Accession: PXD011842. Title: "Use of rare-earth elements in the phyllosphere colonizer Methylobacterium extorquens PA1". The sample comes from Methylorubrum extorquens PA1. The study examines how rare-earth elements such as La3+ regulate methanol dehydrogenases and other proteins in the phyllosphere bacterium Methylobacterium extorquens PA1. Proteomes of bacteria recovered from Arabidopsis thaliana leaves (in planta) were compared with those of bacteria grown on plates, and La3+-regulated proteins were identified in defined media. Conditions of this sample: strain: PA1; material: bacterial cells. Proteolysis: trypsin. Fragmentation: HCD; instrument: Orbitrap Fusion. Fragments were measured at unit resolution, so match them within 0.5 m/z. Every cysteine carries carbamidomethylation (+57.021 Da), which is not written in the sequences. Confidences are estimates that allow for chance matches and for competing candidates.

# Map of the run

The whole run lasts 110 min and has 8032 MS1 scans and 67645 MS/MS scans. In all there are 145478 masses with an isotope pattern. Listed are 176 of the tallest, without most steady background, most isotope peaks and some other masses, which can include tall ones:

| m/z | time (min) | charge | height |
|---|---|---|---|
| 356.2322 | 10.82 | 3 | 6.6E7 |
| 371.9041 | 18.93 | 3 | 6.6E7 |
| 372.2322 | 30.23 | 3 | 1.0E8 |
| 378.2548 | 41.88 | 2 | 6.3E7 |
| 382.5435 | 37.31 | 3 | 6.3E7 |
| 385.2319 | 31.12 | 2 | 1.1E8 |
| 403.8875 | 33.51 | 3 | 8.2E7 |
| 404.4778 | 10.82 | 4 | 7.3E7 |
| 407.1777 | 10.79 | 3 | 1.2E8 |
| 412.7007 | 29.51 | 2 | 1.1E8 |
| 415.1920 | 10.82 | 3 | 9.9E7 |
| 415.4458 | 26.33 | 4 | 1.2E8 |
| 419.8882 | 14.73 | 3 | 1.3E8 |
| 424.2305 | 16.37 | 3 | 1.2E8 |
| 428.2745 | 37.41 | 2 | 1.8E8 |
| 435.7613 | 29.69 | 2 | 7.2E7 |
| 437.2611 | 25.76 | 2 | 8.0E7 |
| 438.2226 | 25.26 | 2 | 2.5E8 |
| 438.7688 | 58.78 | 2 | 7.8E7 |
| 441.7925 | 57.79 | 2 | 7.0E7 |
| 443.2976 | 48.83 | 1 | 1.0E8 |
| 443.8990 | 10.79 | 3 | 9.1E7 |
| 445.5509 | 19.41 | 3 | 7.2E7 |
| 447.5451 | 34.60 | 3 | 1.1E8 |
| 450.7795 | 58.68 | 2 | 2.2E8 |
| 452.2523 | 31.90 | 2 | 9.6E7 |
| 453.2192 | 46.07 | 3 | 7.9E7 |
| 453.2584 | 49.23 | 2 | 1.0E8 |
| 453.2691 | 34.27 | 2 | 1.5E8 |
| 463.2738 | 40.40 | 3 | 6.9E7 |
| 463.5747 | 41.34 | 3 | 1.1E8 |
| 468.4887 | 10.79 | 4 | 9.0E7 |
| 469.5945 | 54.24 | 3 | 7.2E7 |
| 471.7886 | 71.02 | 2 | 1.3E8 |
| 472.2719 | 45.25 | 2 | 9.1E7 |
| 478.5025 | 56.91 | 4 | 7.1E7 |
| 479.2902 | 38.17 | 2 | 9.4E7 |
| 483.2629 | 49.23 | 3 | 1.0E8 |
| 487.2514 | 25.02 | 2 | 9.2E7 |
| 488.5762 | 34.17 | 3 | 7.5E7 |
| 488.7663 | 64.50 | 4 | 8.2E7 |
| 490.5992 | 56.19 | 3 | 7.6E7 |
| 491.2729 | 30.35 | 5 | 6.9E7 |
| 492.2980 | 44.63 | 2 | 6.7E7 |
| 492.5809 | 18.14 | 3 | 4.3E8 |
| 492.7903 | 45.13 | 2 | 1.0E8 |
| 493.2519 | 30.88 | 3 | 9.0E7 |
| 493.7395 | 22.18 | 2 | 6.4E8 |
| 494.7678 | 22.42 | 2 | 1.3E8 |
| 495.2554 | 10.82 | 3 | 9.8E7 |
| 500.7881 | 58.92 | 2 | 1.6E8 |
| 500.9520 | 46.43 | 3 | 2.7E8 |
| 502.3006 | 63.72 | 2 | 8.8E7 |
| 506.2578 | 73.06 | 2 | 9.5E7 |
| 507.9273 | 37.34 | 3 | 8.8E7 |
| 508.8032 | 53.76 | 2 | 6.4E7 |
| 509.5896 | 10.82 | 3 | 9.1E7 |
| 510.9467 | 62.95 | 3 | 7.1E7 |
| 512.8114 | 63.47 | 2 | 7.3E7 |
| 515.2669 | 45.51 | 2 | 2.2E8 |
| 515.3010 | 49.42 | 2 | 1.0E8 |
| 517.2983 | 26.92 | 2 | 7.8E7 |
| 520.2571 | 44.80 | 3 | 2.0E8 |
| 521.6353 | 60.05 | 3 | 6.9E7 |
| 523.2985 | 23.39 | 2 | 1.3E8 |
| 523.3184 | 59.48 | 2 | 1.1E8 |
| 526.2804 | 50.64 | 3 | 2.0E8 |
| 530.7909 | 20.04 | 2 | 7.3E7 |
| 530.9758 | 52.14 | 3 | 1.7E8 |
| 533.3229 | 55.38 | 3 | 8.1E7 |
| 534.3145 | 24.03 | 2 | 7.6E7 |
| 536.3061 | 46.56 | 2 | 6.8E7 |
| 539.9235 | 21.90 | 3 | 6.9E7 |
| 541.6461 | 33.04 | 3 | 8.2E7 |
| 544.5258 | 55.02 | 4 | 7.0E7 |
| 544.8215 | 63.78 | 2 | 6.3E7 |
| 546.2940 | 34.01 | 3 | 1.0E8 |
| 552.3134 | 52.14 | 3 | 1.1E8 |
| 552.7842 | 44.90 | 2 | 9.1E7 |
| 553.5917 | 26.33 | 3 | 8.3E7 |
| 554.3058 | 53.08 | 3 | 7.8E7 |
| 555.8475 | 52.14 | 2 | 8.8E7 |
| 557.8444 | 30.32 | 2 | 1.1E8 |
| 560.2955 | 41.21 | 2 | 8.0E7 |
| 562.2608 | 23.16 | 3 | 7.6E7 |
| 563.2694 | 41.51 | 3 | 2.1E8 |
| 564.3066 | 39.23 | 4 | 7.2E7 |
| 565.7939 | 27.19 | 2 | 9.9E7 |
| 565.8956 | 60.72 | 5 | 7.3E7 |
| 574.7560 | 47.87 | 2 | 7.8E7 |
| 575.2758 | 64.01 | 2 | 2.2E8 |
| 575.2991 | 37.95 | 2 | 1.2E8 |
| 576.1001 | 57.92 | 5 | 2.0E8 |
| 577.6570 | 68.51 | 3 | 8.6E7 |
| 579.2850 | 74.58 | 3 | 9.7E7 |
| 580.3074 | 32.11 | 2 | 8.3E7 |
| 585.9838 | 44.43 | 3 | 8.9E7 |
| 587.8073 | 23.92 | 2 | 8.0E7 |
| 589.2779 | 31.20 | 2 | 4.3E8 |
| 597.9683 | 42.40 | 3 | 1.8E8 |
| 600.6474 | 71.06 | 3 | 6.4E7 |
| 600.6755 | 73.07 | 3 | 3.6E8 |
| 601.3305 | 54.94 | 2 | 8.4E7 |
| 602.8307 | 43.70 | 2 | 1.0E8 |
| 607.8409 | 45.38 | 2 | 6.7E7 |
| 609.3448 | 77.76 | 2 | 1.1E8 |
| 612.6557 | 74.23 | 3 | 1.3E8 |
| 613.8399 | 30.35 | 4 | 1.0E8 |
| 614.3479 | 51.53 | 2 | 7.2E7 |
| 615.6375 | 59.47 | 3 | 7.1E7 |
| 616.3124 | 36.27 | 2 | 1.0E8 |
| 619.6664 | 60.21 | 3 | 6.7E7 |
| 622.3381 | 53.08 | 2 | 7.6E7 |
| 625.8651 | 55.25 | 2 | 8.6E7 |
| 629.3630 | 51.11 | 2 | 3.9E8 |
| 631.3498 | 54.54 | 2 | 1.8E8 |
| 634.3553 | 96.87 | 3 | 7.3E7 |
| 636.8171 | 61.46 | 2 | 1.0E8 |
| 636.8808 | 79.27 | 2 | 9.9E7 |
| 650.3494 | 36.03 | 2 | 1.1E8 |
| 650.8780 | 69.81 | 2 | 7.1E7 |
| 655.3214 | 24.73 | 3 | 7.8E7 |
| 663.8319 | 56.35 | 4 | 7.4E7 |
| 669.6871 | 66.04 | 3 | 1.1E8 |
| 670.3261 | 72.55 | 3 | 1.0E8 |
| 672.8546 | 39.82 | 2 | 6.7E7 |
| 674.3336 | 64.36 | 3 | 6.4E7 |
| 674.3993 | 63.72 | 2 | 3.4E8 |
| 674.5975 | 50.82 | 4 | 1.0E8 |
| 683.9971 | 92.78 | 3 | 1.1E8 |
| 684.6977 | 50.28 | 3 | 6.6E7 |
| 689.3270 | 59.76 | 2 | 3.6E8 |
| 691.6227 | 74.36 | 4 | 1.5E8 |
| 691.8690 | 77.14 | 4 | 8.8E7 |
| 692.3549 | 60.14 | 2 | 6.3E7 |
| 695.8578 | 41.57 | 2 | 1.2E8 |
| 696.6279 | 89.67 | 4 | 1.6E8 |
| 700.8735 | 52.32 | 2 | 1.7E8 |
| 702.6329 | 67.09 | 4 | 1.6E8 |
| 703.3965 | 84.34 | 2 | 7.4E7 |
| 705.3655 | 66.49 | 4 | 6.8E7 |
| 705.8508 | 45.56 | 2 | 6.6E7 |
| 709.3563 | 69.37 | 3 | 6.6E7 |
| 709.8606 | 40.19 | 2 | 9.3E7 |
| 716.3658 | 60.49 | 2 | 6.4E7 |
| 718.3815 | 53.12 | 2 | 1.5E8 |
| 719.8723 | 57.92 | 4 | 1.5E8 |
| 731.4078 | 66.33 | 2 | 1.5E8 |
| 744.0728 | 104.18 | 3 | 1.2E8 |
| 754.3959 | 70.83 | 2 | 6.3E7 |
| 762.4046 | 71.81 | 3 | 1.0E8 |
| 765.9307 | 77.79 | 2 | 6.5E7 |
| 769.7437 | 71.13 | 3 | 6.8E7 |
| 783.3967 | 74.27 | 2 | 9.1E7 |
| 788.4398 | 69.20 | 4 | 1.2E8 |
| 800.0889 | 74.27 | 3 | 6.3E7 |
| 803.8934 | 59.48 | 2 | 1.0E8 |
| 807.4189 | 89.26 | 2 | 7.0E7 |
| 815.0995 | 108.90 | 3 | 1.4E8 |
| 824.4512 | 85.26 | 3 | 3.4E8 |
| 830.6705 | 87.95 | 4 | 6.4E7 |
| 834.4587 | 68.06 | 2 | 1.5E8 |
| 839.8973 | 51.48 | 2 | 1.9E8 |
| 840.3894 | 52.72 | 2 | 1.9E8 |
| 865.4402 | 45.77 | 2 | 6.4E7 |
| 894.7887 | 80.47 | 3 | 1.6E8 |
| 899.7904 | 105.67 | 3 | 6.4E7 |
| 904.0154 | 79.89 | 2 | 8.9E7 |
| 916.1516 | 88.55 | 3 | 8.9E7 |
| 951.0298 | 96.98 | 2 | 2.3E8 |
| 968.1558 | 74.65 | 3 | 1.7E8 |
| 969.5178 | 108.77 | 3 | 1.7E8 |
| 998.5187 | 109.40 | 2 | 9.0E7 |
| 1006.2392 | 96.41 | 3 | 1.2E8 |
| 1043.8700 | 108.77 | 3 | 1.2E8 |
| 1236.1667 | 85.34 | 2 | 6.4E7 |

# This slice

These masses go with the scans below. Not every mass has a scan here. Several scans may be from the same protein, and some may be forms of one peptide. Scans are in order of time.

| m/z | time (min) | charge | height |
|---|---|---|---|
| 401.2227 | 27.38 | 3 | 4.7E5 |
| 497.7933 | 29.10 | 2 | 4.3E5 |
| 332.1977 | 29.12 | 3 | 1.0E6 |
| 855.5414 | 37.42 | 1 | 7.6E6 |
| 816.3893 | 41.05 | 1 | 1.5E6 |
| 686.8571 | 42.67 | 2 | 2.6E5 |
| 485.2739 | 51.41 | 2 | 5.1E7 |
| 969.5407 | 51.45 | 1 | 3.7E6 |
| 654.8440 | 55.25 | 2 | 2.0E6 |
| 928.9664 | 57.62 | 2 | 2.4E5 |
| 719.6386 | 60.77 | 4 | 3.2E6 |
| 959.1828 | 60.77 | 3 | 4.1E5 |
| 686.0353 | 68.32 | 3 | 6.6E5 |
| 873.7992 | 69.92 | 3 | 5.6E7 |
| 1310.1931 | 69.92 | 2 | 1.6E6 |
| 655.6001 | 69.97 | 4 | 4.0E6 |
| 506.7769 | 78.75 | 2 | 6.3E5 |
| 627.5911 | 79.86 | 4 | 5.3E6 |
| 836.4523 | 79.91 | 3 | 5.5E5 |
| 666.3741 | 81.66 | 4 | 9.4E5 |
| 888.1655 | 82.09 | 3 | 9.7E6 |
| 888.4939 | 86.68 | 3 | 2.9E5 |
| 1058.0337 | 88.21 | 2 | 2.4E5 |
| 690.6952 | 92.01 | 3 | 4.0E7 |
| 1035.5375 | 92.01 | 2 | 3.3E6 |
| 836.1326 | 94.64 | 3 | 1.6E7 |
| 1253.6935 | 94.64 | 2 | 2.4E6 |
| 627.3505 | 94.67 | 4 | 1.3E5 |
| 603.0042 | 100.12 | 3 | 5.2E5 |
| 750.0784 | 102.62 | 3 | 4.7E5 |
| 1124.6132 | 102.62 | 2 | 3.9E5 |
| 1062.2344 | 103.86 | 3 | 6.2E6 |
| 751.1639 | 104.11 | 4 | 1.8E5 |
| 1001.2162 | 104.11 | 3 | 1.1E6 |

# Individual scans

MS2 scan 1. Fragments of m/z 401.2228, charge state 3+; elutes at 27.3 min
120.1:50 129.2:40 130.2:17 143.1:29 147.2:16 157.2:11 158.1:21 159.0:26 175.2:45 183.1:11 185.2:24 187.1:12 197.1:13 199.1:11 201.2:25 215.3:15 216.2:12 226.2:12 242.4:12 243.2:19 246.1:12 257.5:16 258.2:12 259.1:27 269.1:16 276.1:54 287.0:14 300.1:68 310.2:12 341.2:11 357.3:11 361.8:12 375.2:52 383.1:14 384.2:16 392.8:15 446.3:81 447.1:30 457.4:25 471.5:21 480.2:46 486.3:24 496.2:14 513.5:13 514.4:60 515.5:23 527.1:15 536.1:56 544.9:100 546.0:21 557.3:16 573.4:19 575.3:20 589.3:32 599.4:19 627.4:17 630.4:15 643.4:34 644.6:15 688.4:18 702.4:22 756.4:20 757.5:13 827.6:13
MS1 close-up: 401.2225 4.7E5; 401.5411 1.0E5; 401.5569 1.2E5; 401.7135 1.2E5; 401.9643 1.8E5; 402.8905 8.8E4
Labelled peaks: 158.1: y1-NH3, 175.2: y1, 243.2: b2, 259.1: y2-NH3, 276.1: y2, 357.3: y3-H2O, 375.2: y3, 446.3: y4, 447.1: y4 M+1, 480.2: y8^2, 496.2: b4-H2O, 514.4: b9^2, 544.9: y9^2, 575.3: y5, 627.4: b5, 688.4: y6, 756.4: b6, 757.5: b6 M+1
Matches:
1) IERDLEAVTR [almost certain, 99%]

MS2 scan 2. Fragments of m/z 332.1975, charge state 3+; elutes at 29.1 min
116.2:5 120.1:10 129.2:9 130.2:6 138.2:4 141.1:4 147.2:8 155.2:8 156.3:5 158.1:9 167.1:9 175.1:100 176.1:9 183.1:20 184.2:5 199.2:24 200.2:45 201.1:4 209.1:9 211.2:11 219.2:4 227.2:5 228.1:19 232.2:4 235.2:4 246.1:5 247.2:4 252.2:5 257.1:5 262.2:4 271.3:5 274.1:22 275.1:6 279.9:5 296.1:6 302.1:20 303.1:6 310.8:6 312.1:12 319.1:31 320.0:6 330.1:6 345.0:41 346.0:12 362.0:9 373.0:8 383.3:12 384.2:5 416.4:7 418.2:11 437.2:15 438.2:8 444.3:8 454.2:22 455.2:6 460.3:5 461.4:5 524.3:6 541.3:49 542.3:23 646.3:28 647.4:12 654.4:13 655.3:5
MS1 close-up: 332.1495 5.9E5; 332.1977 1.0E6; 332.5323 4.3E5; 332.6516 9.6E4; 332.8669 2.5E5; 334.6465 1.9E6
Labelled peaks: 158.1: y1-NH3, 175.1: y1, 199.2: a2, 209.1: b2-H2O, 227.2: b2, 312.1: y2, 383.3: y3, 454.2: y4 or b4, 541.3: y5, 542.3: y5 M+1, 654.4: y6, 655.3: y6 M+1
Matches:
1) LLNLSAAHR [almost certain, 98%]

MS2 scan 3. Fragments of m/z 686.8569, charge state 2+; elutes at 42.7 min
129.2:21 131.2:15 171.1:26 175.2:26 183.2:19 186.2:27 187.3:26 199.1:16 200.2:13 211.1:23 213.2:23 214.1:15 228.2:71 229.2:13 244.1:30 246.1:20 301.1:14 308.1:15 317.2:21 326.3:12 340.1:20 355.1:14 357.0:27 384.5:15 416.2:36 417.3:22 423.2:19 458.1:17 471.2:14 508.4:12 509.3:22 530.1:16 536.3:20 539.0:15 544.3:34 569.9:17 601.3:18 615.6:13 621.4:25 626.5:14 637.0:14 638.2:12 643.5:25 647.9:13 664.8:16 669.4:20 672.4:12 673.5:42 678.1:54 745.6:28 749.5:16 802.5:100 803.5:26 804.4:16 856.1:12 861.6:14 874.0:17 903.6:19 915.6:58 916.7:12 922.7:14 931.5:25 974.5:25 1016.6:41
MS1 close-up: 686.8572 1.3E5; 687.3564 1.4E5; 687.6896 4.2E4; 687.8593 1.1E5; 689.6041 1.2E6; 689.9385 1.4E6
Labelled peaks: 175.2: y1, 211.1: b2-NH3, 228.2: b2, 246.1: y2, 317.2: y3, 340.1: b3-NH3, 357.0: b3, 416.2: y4, 544.3: y5, 673.5: y6, 678.1: parent-H2O^2, 802.5: y7, 803.5: y7 M+1, 915.6: y8, 916.7: y8 M+1, 1016.6: y9
Matches:
1) LNETLEEQVAAR [almost certain, 99%]

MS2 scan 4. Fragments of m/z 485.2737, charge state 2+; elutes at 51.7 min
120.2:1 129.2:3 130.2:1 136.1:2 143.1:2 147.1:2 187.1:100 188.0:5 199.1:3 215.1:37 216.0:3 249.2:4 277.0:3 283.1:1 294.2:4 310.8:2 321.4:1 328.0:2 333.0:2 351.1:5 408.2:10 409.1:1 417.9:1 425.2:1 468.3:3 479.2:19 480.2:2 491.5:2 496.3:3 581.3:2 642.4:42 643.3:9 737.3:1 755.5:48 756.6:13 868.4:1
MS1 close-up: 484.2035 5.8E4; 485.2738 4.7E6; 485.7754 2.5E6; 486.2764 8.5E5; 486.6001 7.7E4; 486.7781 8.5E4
Labelled peaks: 129.2: y1-H2O, 147.1: y1, 187.1: a2, 215.1: b2, 294.2: y2, 351.1: y3, 408.2: y4, 409.1: y4 M+1, 479.2: y5, 480.2: y5 M+1, 642.4: y6, 643.3: y6 M+1, 755.5: y7, 756.6: y7 M+1
Matches:
1) TLIYAGGFK [almost certain, 99%]

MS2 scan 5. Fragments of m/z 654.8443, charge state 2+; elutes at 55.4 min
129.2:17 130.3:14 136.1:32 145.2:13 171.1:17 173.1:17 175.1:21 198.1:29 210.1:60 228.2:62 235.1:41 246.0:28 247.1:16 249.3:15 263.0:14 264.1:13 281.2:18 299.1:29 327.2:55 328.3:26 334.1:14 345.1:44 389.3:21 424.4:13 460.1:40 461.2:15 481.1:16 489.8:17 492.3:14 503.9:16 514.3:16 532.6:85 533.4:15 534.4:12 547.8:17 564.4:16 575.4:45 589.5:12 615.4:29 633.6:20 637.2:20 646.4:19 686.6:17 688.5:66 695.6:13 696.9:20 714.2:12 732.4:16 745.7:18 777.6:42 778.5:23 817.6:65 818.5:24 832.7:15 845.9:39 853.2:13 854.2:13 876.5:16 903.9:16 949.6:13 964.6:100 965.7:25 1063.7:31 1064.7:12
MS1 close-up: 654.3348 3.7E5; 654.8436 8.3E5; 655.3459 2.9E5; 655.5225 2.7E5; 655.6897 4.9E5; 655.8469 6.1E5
Labelled peaks: 129.2: y1-H2O, 145.2: b1, 228.2: b2-H2O, 246.0: b2, 327.2: b3-H2O, 345.1: b3 or y7^2, 389.3: y4, 460.1: y5, 461.2: y5 M+1, 492.3: b4, 532.6: y10^2, 575.4: y6, 688.5: y7, 817.6: y8, 818.5: y8 M+1, 964.6: y9, 965.7: y9 M+1, 1063.7: y10, 1064.7: y10 M+1
Matches:
1) [+43.0058]-TTVFEIDAGGKK [highly likely, 85%]

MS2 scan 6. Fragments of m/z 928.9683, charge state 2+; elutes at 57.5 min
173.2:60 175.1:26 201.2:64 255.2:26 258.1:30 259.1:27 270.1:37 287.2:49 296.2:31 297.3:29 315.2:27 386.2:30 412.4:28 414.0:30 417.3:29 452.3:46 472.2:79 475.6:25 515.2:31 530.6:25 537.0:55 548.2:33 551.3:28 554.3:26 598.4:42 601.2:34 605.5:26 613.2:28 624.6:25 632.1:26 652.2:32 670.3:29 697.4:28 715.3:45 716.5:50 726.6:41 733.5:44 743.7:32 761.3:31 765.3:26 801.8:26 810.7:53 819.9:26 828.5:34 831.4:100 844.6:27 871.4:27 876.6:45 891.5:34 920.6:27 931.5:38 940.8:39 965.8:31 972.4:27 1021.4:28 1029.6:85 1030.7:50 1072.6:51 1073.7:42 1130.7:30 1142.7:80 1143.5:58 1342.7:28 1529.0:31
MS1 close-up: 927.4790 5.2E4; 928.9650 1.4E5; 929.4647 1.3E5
Labelled peaks: 173.2: a2, 175.1: y1, 201.2: b2, 386.2: b4, 472.2: y4, 515.2: b5, 598.4: b6-H2O, 697.4: b7-H2O, 715.3: b7, 716.5: y6, 828.5: b8, 831.4: y7, 1029.6: y9, 1030.7: y9 M+1, 1142.7: y10, 1143.5: y10 M+1, 1342.7: y12, 1529.0: y14
Matches:
1) AEQGETVLVVDDEPTVR [almost certain, 99%]

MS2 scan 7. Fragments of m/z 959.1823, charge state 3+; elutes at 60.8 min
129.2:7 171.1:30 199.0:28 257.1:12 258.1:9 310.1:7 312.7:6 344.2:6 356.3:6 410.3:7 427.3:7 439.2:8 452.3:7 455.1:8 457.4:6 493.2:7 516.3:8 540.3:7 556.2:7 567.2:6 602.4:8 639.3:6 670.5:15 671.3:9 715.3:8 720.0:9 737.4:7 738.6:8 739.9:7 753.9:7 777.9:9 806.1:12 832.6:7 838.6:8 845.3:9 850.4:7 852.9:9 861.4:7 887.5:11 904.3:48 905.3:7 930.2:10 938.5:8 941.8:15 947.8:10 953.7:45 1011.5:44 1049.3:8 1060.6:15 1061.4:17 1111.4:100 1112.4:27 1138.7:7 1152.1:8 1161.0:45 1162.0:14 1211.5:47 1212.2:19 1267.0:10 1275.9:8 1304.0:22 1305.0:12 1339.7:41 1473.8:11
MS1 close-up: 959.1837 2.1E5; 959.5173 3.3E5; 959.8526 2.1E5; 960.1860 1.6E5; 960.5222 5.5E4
Labelled peaks: 129.2: y1-H2O, 171.1: a2, 199.0: b2, 257.1: y2-H2O, 427.3: a5, 455.1: b5, 516.3: y4, 670.5: y6, 737.4: y13^2, 806.1: y14^2, 904.3: y16^2, 953.7: y17^2, 1011.5: y18^2, 1060.6: y19^2, 1111.4: y20^2, 1138.7: a12, 1161.0: y21^2, 1211.5: y22^2, 1304.0: y24^2, 1339.7: y25^2, 1473.8: y13
Matches:
1) VVAGQTVTVDVPVHFVNEDQAPGIKQK [almost certain, 99%]

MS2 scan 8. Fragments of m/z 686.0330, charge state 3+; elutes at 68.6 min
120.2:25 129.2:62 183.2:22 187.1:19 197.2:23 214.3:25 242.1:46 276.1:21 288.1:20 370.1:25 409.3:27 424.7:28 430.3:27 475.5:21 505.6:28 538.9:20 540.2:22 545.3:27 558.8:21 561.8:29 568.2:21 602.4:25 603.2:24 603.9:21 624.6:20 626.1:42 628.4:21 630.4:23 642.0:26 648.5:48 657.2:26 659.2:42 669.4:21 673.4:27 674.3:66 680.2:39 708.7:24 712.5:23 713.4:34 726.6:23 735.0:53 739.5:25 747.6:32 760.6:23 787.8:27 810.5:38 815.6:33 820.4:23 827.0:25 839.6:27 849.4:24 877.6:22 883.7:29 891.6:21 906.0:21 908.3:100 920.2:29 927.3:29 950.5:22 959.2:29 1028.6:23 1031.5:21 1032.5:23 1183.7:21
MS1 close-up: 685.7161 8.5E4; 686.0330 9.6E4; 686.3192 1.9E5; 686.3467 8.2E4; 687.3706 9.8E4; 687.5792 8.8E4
Labelled peaks: 214.3: a2, 242.1: b2, 409.3: b4-NH3, 430.3: y4, 545.3: y5, 568.2: y16^3, 602.4: y6, 673.4: y7, 680.2: parent-H2O^3, 747.6: b14-H2O^2, 906.0: b17^2, 908.3: y17^2
Matches:
1) QILAYLSHTELNAGDIAAR [more likely than not, 70%]

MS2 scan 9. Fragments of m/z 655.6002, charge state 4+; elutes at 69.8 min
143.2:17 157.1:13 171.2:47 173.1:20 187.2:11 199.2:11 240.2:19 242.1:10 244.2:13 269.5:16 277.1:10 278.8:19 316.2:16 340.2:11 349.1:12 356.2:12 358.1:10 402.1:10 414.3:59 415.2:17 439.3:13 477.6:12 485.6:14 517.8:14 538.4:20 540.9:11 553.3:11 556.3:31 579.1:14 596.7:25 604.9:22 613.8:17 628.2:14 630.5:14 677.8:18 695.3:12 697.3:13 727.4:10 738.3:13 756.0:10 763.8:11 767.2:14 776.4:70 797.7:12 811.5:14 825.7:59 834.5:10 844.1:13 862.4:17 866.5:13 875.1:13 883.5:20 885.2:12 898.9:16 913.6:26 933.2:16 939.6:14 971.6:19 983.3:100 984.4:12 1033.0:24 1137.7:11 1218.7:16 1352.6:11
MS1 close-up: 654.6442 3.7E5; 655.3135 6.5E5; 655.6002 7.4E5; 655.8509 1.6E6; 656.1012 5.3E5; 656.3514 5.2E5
Against scan 7, the neutral mass is about 256.15 Da lighter. Shared peaks include that scan's b2. Shifted by that mass, divided by the ion's charge: that scan's y6 to 414.3 (y4 here), y14^2 to 677.8 (y12^2 here), y16^2 to 776.4 (y14^2 here), y17^2 to 825.7 (y15^2 here), y20^2 to 983.3 (y18^2 here).
Labelled peaks: 171.2: a2, 199.2: b2, 414.3: y4, 415.2: y4 M+1, 538.4: b6-H2O, 556.3: b6, 677.8: y12^2, 727.4: y13^2, 776.4: y14^2, 825.7: y15^2, 971.6: y9, 983.3: y18^2, 1033.0: y19^2
Matches:
1) VVAGQTVTVDVPVHFVNEDQAPGIK [almost certain, 99%]

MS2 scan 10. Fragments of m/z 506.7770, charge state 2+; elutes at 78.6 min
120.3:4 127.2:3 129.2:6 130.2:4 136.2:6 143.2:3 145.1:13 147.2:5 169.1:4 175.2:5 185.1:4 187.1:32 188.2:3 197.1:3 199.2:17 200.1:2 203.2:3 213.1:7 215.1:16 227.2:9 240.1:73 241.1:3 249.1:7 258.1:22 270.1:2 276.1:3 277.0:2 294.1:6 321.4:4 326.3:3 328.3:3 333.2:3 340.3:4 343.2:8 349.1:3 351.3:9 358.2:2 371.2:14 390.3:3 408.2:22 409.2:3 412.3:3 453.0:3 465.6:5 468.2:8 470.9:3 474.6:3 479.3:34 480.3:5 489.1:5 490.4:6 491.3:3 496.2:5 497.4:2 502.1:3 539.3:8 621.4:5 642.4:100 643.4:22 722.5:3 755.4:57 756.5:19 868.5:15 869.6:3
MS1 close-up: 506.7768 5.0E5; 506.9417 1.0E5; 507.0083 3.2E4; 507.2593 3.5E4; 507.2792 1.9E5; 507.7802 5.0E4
Relative to scan 4, the neutral mass is about 43.01 Da heavier. The peaks in common include that scan's y1, y2, y3, y4, y5, y6 and y7. Shifted by that mass: scan 4's b2 to 258.1.
Labelled peaks: 129.2: y1-H2O, 136.2: Y immonium, 145.1: b1, 147.2: y1, 240.1: y5^2 or b2-H2O, 258.1: b2, 276.1: y2-H2O, 294.1: y2, 333.2: y3-H2O, 343.2: a3, 351.3: y3, 371.2: b3, 408.2: y4, 409.2: y4 M+1, 479.3: y5, 480.3: y5 M+1, 642.4: y6, 643.4: y6 M+1, 755.4: y7, 756.5: y7 M+1, 868.5: y8, 869.6: y8 M+1
Matches:
1) [+43.0058]-TLIYAGGFK [highly likely, 85%]

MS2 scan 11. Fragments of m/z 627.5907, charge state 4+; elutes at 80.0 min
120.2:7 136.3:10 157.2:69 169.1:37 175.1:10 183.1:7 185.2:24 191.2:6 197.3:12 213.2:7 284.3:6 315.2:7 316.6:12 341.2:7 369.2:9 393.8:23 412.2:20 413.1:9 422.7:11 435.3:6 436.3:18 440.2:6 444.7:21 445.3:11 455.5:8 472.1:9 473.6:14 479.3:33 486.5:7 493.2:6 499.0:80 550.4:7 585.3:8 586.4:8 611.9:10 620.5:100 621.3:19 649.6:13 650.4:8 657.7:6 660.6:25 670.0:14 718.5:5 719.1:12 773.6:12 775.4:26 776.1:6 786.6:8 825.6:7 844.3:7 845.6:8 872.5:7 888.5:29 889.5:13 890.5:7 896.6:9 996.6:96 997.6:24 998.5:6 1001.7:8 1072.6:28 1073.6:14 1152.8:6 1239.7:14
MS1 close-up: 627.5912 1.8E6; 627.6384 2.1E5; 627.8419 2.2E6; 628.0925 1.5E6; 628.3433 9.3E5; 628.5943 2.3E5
Labelled peaks: 120.2: F immonium, 136.3: Y immonium, 157.2: a2 or y1-H2O, 175.1: y1, 185.2: b2, 393.8: y6^2, 422.7: b7^2, 435.3: y3, 479.3: b8^2 or y13^3, 499.0: y8^2, 550.4: y4, 585.3: b10^2, 620.5: y11^2, 718.5: y13^2, 775.4: y20^3, 776.1: y14^2, 786.6: y6, 896.6: y16^2, 996.6: y8, 997.6: y8 M+1, 1072.6: b9, 1073.6: b9 M+1, 1152.8: y10, 1239.7: y11
Matches:
1) AIPRDYQLDPVSGVPLHVDFLR [almost certain, 99%]

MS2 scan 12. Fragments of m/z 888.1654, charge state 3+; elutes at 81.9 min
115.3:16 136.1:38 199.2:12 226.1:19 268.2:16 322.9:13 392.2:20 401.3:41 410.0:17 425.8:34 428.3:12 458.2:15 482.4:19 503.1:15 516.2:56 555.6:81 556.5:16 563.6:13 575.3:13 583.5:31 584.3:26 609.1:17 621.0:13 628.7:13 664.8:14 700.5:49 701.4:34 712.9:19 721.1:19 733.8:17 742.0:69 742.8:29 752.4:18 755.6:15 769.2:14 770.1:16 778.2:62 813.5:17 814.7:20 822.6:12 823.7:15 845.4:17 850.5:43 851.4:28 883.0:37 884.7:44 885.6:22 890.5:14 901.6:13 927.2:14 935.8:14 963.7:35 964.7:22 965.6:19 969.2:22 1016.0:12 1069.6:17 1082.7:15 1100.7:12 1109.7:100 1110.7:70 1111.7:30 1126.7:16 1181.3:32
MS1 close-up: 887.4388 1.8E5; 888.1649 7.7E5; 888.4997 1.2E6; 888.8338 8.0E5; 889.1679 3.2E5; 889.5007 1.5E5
Labelled peaks: 136.1: Y immonium, 268.2: b2-NH3, 401.3: y3, 425.8: b8^2, 482.4: b9^2, 516.2: y4, 555.6: y10^2, 583.5: b5, 621.0: b12^2, 700.5: y6, 742.0: b14^2, 813.5: y7, 822.6: a8, 850.5: b8 or y16^2, 884.7: y8, 885.6: y8 M+1, 890.5: b17^2, 963.7: b9, 964.7: b9 M+1, 1109.7: y10, 1110.7: y10 M+1, 1126.7: b10
Matches:
1) RQGQIPAVIYGGNQAPQAIAIDLIR [almost certain, 99%]

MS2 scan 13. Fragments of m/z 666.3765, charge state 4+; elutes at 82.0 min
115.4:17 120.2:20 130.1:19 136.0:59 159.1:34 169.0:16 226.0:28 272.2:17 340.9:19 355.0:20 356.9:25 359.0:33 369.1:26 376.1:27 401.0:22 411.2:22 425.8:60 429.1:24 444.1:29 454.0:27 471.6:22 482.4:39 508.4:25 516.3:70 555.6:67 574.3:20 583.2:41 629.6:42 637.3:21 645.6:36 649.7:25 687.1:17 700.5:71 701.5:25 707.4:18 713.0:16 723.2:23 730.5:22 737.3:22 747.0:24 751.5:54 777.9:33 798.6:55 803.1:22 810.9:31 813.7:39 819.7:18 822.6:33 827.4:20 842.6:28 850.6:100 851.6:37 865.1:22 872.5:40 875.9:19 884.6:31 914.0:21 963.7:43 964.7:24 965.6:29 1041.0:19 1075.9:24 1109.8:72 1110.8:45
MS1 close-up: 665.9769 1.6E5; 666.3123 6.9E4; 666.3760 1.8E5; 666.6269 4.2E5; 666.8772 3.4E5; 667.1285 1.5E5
The same neutral mass as scan 12, at another charge and at about the same time. The peaks in common include scan 12's b9, b9^2, y4, y6, y7, y8, y10 and y10^2.
Labelled peaks: 136.0: Y immonium, 340.9: b6^2, 425.8: b8^2, 482.4: b9^2, 516.3: y4, 555.6: y10^2, 629.6: y5, 700.5: y6, 701.5: y6 M+1, 751.5: b7, 813.7: y7, 850.6: b8 or y16^2, 884.6: y8, 963.7: b9, 964.7: b9 M+1, 1041.0: y20^2, 1109.8: y10, 1110.8: y10 M+1
Matches:
1) RQGQIPAVIYGGNQAPQAIAIDLIR [almost certain, 99%]

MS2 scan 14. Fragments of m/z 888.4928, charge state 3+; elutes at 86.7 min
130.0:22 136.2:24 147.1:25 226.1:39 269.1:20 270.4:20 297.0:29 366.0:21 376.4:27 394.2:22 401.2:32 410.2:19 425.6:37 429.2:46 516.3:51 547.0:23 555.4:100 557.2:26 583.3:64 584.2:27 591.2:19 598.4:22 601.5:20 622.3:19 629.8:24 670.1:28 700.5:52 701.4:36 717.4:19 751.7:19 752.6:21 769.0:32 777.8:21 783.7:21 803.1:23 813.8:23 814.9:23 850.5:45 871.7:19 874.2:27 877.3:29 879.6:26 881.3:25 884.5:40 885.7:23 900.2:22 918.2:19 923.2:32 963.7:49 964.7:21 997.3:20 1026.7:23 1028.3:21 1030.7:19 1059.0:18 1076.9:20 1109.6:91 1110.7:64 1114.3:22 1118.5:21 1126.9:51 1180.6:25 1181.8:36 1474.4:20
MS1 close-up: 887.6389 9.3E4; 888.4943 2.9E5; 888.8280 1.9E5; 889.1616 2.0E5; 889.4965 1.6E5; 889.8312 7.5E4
Relative to scan 13, the neutral mass is about 0.98 Da heavier. The peaks in common include that scan's b8^2, b9, y4, y6 and y8.
Labelled peaks: 136.2: Y immonium, 376.4: b7^2, 401.2: y3, 425.6: b8^2, 516.3: y4, 555.4: y10^2 or a5, 583.3: b5, 584.2: b5 M+1, 591.2: y11^2, 700.5: y6, 777.8: b15^2, 850.5: b8, 884.5: y8, 885.7: y8 M+1, 963.7: b9, 964.7: b9 M+1, 1109.6: y10 or b10-NH3, 1180.6: y11
Matches:
1) RQGQIPAVIYGGN[+0.9840]QAPQAIAIDLIR [about even, 60%]
2) RQGQIPAVIYGGNQ[+0.9840]APQAIAIDLIR [less likely, 20%]
3) RQGQIPAVIYGGNQAPQ[+0.9840]AIAIDLIR [less likely, 10%]
The fragments leave the site open.

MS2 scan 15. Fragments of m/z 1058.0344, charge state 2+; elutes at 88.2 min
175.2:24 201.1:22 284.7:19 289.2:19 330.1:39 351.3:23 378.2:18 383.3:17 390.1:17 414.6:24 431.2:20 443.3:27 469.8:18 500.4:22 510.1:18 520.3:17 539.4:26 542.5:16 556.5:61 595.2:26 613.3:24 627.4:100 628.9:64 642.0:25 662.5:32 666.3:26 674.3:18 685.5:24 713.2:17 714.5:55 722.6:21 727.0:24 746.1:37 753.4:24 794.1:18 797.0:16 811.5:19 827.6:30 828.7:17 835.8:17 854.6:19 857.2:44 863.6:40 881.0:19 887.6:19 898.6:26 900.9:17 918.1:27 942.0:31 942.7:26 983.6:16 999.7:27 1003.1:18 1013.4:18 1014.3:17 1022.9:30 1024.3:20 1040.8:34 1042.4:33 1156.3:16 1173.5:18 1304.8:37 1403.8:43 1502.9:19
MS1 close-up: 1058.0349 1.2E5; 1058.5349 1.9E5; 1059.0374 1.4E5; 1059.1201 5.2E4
Labelled peaks: 175.2: y1, 330.1: b3, 443.3: b4, 500.4: b5, 613.3: b6, 627.4: y5, 714.5: y6, 811.5: b8, 827.6: y7, 828.7: y7 M+1, 898.6: y8, 942.7: b9, 1022.9: y18^2, 1173.5: y10, 1304.8: y11, 1403.8: y12, 1502.9: y13
Matches:
1) AEEIGLVVMDCALSPVQQR [almost certain, 99%]

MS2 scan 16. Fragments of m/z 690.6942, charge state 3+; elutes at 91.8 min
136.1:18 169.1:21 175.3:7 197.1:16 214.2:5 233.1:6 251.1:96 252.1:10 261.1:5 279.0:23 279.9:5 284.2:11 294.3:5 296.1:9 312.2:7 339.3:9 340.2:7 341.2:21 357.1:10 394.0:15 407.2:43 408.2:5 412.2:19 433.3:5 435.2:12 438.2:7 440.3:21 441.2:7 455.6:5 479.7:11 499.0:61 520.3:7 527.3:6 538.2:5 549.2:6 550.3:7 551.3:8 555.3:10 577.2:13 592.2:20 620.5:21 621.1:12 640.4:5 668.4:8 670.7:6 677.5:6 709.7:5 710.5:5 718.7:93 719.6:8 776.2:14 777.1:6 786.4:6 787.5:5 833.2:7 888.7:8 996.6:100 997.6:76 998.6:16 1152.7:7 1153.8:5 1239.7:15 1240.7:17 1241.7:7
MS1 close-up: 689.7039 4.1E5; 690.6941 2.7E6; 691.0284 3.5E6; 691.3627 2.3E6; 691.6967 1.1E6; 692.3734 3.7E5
Compared with scan 11, the neutral mass is about 437.27 Da lighter. Recurring here: scan 11's y6^2, y8, y8^2, y10, y11, y11^2, y13^2 and y14^2.
Labelled peaks: 136.1: Y immonium, 175.3: y1, 251.1: a2, 261.1: b2-H2O, 279.0: b2, 394.0: y6^2, 407.2: b3, 408.2: b3 M+1, 435.2: y3, 499.0: y8^2, 520.3: b4, 550.3: y4, 555.3: y15^3, 577.2: y10^2 or b11-H2O^2, 620.5: y11^2, 718.7: y13^2, 776.2: y14^2, 786.4: y6, 996.6: y8, 997.6: y8 M+1, 1152.7: y10, 1153.8: y10 M+1, 1239.7: y11
Matches:
1) DYQLDPVSGVPLHVDFLR [almost certain, 99%]

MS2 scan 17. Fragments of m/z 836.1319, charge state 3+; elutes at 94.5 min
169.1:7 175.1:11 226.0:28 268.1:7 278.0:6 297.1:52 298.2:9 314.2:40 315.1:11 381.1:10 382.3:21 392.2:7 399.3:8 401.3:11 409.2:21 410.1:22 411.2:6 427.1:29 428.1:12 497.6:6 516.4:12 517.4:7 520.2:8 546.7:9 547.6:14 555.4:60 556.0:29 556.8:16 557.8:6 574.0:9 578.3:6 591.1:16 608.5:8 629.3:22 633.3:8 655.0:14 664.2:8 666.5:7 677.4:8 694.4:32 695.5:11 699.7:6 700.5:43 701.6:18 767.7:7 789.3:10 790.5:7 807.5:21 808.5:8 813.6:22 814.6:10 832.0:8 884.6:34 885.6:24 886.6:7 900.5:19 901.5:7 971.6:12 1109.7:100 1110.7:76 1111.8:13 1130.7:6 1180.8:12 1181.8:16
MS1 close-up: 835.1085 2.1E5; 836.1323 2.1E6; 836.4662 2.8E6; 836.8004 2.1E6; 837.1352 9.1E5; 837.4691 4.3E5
Compared with scan 12, the neutral mass is about 156.10 Da lighter. Recurring here: that scan's y3, y4, y6, y7, y8, y10 and y10^2. Shifted by that mass, divided by the ion's charge: that scan's b5 to 427.1 (b4 here), b9 to 807.5 (b8 here), b14^2 to 664.2 (b13^2 here).
Labelled peaks: 169.1: b2-NH3, 175.1: y1, 297.1: b3-NH3, 314.2: b3, 399.3: a4, 401.3: y3, 409.2: b4-H2O, 427.1: b4, 428.1: b4 M+1, 516.4: y4, 555.4: y10^2, 578.3: b6-NH3, 591.1: y11^2 or b12-H2O^2, 629.3: y5, 655.0: y12^2 or b13-H2O^2, 664.2: b13^2, 666.5: a7, 677.4: b7-NH3, 694.4: b7, 695.5: b7 M+1, 699.7: b14^2, 700.5: y6, 701.6: y6 M+1, 807.5: b8, 808.5: b8 M+1, 813.6: y7, 814.6: y7 M+1, 884.6: y8, 885.6: y8 M+1, 1109.7: y10, 1110.7: y10 M+1, 1180.8: y11
Matches:
1) QGQIPAVIYGGNQAPQAIAIDLIR [almost certain, 99%]

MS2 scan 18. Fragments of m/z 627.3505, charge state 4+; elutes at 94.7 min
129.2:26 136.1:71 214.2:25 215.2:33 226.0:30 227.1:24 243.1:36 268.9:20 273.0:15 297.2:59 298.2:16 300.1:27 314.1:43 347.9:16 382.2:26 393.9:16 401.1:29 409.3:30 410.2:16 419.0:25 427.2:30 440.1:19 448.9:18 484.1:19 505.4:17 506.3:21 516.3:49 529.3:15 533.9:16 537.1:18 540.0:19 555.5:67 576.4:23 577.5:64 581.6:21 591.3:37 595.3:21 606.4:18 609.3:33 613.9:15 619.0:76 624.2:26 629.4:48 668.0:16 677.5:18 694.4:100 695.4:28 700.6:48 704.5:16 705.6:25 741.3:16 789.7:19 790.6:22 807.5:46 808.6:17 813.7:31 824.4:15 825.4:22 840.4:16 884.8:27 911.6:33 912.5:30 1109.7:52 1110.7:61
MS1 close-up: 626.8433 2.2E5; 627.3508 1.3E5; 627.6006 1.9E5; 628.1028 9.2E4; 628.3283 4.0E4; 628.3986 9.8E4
The same neutral mass as scan 17, in a different charge state and at about the same time. Shared peaks include scan 17's b7, b8, y4, y5, y6, y7, y10 and y10^2.
Labelled peaks: 136.1: Y immonium, 297.2: b3-NH3, 314.1: b3, 409.3: b4-H2O, 427.2: b4, 506.3: b5-H2O, 516.3: y4, 555.5: y10^2, 595.3: b6, 629.4: y5, 694.4: b7, 695.4: b7 M+1, 700.6: y6, 807.5: b8, 808.6: b8 M+1, 813.7: y7, 1109.7: y10
Matches:
1) QGQIPAVIYGGNQAPQAIAIDLIR [almost certain, 99%]

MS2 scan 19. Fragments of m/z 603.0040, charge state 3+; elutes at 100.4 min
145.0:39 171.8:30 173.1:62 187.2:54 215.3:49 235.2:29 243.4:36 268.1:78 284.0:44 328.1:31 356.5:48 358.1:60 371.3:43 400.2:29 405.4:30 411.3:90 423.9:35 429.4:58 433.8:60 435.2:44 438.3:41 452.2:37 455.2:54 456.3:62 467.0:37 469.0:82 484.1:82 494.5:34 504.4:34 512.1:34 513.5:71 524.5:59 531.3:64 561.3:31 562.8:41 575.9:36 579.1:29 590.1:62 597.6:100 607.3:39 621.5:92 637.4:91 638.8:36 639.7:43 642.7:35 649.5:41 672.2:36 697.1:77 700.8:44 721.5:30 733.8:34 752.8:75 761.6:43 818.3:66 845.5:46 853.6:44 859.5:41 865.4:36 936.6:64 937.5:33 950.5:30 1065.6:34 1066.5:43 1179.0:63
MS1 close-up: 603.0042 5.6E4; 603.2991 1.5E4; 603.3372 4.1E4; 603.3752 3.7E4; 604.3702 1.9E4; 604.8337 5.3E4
Labelled peaks: 145.0: a2, 173.1: b2, 411.3: y3, 469.0: y8^2, 524.5: y4, 590.1: y10^2, 637.4: y5, 639.7: y11^2, 642.7: b12^2, 697.1: y12^2, 761.6: y13^2, 818.3: y14^2, 865.4: y7, 936.6: y8, 937.5: y8 M+1, 1065.6: y9
Matches:
1) ATLEDVIEADILLHVR [almost certain, 99%]

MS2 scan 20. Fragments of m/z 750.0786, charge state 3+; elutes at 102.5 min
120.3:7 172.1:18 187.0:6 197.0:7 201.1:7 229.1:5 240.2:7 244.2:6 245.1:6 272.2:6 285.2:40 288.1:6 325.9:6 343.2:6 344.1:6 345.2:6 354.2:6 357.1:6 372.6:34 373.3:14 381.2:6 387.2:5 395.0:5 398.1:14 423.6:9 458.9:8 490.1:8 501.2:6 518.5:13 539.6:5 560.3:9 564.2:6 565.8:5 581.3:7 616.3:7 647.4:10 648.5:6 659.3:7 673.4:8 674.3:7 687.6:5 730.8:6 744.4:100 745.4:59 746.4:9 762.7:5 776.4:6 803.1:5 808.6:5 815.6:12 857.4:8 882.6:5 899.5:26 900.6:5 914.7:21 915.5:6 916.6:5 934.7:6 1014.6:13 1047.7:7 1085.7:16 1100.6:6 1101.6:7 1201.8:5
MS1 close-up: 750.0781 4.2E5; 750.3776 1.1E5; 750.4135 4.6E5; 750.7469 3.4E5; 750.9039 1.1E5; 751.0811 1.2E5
Labelled peaks: 354.2: b5, 372.6: y6^2, 387.2: y3-H2O, 458.9: b11-H2O^2, 518.5: y4, 647.4: y5, 744.4: y6, 745.4: y6 M+1, 776.4: b9, 857.4: y7, 899.5: y17^2, 914.7: y8, 915.5: y8 M+1, 934.7: b11, 1047.7: b12, 1100.6: y10, 1201.8: y11
Matches:
1) GAGPAPILVSALTGEGLPELTER [almost certain, 99%]

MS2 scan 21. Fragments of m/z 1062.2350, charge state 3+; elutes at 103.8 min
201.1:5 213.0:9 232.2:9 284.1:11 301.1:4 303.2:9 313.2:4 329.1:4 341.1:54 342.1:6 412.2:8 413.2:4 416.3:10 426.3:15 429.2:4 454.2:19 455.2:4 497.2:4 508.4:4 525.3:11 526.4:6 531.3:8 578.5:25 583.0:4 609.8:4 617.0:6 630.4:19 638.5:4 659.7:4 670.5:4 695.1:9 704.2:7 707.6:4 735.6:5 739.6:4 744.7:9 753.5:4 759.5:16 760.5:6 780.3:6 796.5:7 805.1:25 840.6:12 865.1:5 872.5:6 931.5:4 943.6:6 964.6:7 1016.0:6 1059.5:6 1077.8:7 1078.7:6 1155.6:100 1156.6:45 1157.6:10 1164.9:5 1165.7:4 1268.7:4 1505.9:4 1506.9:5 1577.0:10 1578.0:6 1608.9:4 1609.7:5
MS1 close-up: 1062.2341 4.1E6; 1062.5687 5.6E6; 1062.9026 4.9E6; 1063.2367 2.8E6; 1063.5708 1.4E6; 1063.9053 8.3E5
Labelled peaks: 232.2: y2, 303.2: y3, 416.3: y4, 426.3: b5-NH3, 525.3: b6-NH3, 531.3: y5, 578.5: y11^2, 583.0: b12^2, 630.4: y6, 695.1: b14-H2O^2, 744.7: b15-H2O^2, 753.5: b15^2, 759.5: y7, 760.5: y7 M+1, 805.1: y15^2, 840.6: y16^2, 872.5: y8, 943.6: y9, 964.6: b10, 1059.5: b11-H2O, 1155.6: y11, 1156.6: y11 M+1, 1268.7: y12, 1577.0: b16, 1578.0: b16 M+1, 1608.9: y15, 1609.7: y15 M+1
Matches:
1) GGTLNVALHTLSLEVAPDQIPDAIEVDLAGR [almost certain, 99%]

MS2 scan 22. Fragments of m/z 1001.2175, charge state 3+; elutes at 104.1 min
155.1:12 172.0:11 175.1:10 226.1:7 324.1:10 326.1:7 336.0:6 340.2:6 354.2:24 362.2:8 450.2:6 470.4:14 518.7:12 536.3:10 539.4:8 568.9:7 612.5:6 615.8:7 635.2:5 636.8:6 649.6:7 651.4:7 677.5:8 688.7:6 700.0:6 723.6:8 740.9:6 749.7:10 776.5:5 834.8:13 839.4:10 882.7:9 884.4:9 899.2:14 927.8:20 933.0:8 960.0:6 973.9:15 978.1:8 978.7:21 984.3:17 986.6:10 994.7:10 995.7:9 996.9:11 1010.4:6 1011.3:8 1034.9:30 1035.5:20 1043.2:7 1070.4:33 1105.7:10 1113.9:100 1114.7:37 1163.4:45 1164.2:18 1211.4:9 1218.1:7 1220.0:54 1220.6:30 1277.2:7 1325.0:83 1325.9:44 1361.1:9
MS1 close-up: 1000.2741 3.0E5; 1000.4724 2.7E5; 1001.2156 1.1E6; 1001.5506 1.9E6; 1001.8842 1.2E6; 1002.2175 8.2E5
Compared with scan 20, this peptide measures about 753.42 Da heavier. Recurring here: scan 20's b5 and b9. Shifted by that mass, divided by the ion's charge: that scan's y6^2 to 749.7 (y13^2 here).
Labelled peaks: 175.1: y1, 326.1: a5, 354.2: b5, 536.3: a7, 677.5: b8, 749.7: y13^2, 776.5: b9, 834.8: y15^2, 899.2: y16^2, 927.8: y17^2, 978.1: y18^2, 1034.9: y19^2, 1070.4: y20^2, 1113.9: y21^2, 1163.4: y22^2, 1220.0: y23^2, 1325.0: y25^2
Matches:
1) GAGPAPILVSALTGEGLPELTERIEGQVAR [highly likely, 90%]

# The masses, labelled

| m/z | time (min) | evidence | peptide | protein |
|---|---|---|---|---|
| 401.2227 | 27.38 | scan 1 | IERDLEAVTR | hflX |
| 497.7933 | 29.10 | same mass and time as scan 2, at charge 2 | LLNLSAAHR | hflX |
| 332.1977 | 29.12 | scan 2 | LLNLSAAHR | hflX |
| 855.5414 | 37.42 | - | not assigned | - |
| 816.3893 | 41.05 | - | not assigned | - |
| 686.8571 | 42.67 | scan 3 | LNETLEEQVAAR | histidine kinase (A0A1S1P712) |
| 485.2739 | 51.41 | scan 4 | TLIYAGGFK | rplY |
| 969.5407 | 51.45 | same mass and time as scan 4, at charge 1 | TLIYAGGFK | rplY |
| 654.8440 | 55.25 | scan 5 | [+43.0058]-TTVFEIDAGGKK | rplY |
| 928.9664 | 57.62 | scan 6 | AEQGETVLVVDDEPTVR | histidine kinase (A0A1S1P712) |
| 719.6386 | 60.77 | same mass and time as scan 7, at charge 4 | VVAGQTVTVDVPVHFVNEDQAPGIKQK | rplY |
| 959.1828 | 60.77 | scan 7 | VVAGQTVTVDVPVHFVNEDQAPGIKQK | rplY |
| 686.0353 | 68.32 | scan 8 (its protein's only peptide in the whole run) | QILAYLSHTELNAGDIAAR (uncertain) | Putative transcriptional regulator, ArsR family (A0A2N9AXX9), if the peptide is right (rests on one peptide) |
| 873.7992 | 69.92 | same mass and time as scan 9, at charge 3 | VVAGQTVTVDVPVHFVNEDQAPGIK | rplY |
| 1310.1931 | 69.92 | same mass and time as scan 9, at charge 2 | VVAGQTVTVDVPVHFVNEDQAPGIK | rplY |
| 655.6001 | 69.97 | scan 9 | VVAGQTVTVDVPVHFVNEDQAPGIK | rplY |
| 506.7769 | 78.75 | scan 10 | [+43.0058]-TLIYAGGFK | rplY |
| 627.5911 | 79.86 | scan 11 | AIPRDYQLDPVSGVPLHVDFLR | rplY |
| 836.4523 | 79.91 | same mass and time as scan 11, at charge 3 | AIPRDYQLDPVSGVPLHVDFLR | rplY |
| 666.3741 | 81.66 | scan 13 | RQGQIPAVIYGGNQAPQAIAIDLIR | rplY |
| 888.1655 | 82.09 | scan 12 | RQGQIPAVIYGGNQAPQAIAIDLIR | rplY |
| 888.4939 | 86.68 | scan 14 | RQGQIPAVIYGGN[+0.9840]QAPQAIAIDLIR (site uncertain) | rplY |
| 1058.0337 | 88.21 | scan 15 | AEEIGLVVMDCALSPVQQR | hflX |
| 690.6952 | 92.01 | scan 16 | DYQLDPVSGVPLHVDFLR | rplY |
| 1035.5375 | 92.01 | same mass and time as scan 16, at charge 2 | DYQLDPVSGVPLHVDFLR | rplY |
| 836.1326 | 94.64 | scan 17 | QGQIPAVIYGGNQAPQAIAIDLIR | rplY |
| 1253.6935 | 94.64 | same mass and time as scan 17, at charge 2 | QGQIPAVIYGGNQAPQAIAIDLIR | rplY |
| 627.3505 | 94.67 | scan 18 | QGQIPAVIYGGNQAPQAIAIDLIR | rplY |
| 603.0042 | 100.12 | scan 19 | ATLEDVIEADILLHVR | hflX |
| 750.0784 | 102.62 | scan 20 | GAGPAPILVSALTGEGLPELTER | hflX |
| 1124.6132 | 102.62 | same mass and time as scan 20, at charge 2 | GAGPAPILVSALTGEGLPELTER | hflX |
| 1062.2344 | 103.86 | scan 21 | GGTLNVALHTLSLEVAPDQIPDAIEVDLAGR | rplY |
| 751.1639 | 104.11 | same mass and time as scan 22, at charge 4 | GAGPAPILVSALTGEGLPELTERIEGQVAR | hflX |
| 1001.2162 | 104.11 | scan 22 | GAGPAPILVSALTGEGLPELTERIEGQVAR | hflX |

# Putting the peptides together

- Scans 1, 2, 15, 19, 20 and 22: 6 peptides of GTPase HflX (hflX, A0A2N9AQC5, Methylorubrum extorquens). These scans cover residues 102-120, 205-214, 300-315 and 363-401 of its 471 residues.
- Scans 3 and 6: 2 peptides of histidine kinase (BK022_09370, A0A1S1P712, Methylorubrum extorquens). These scans cover residues 587-598 and 979-995 of its 1103 residues.
- Scans 4, 5, 7, 9, 10, 11, 12, 13, 14, 16, 17, 18 and 21: 9 peptides of Large ribosomal subunit protein bL25 (rplY, A9W5L4, Methylorubrum extorquens). These scans cover residues 25-49, 52-72 and 75-154 of its 228 residues.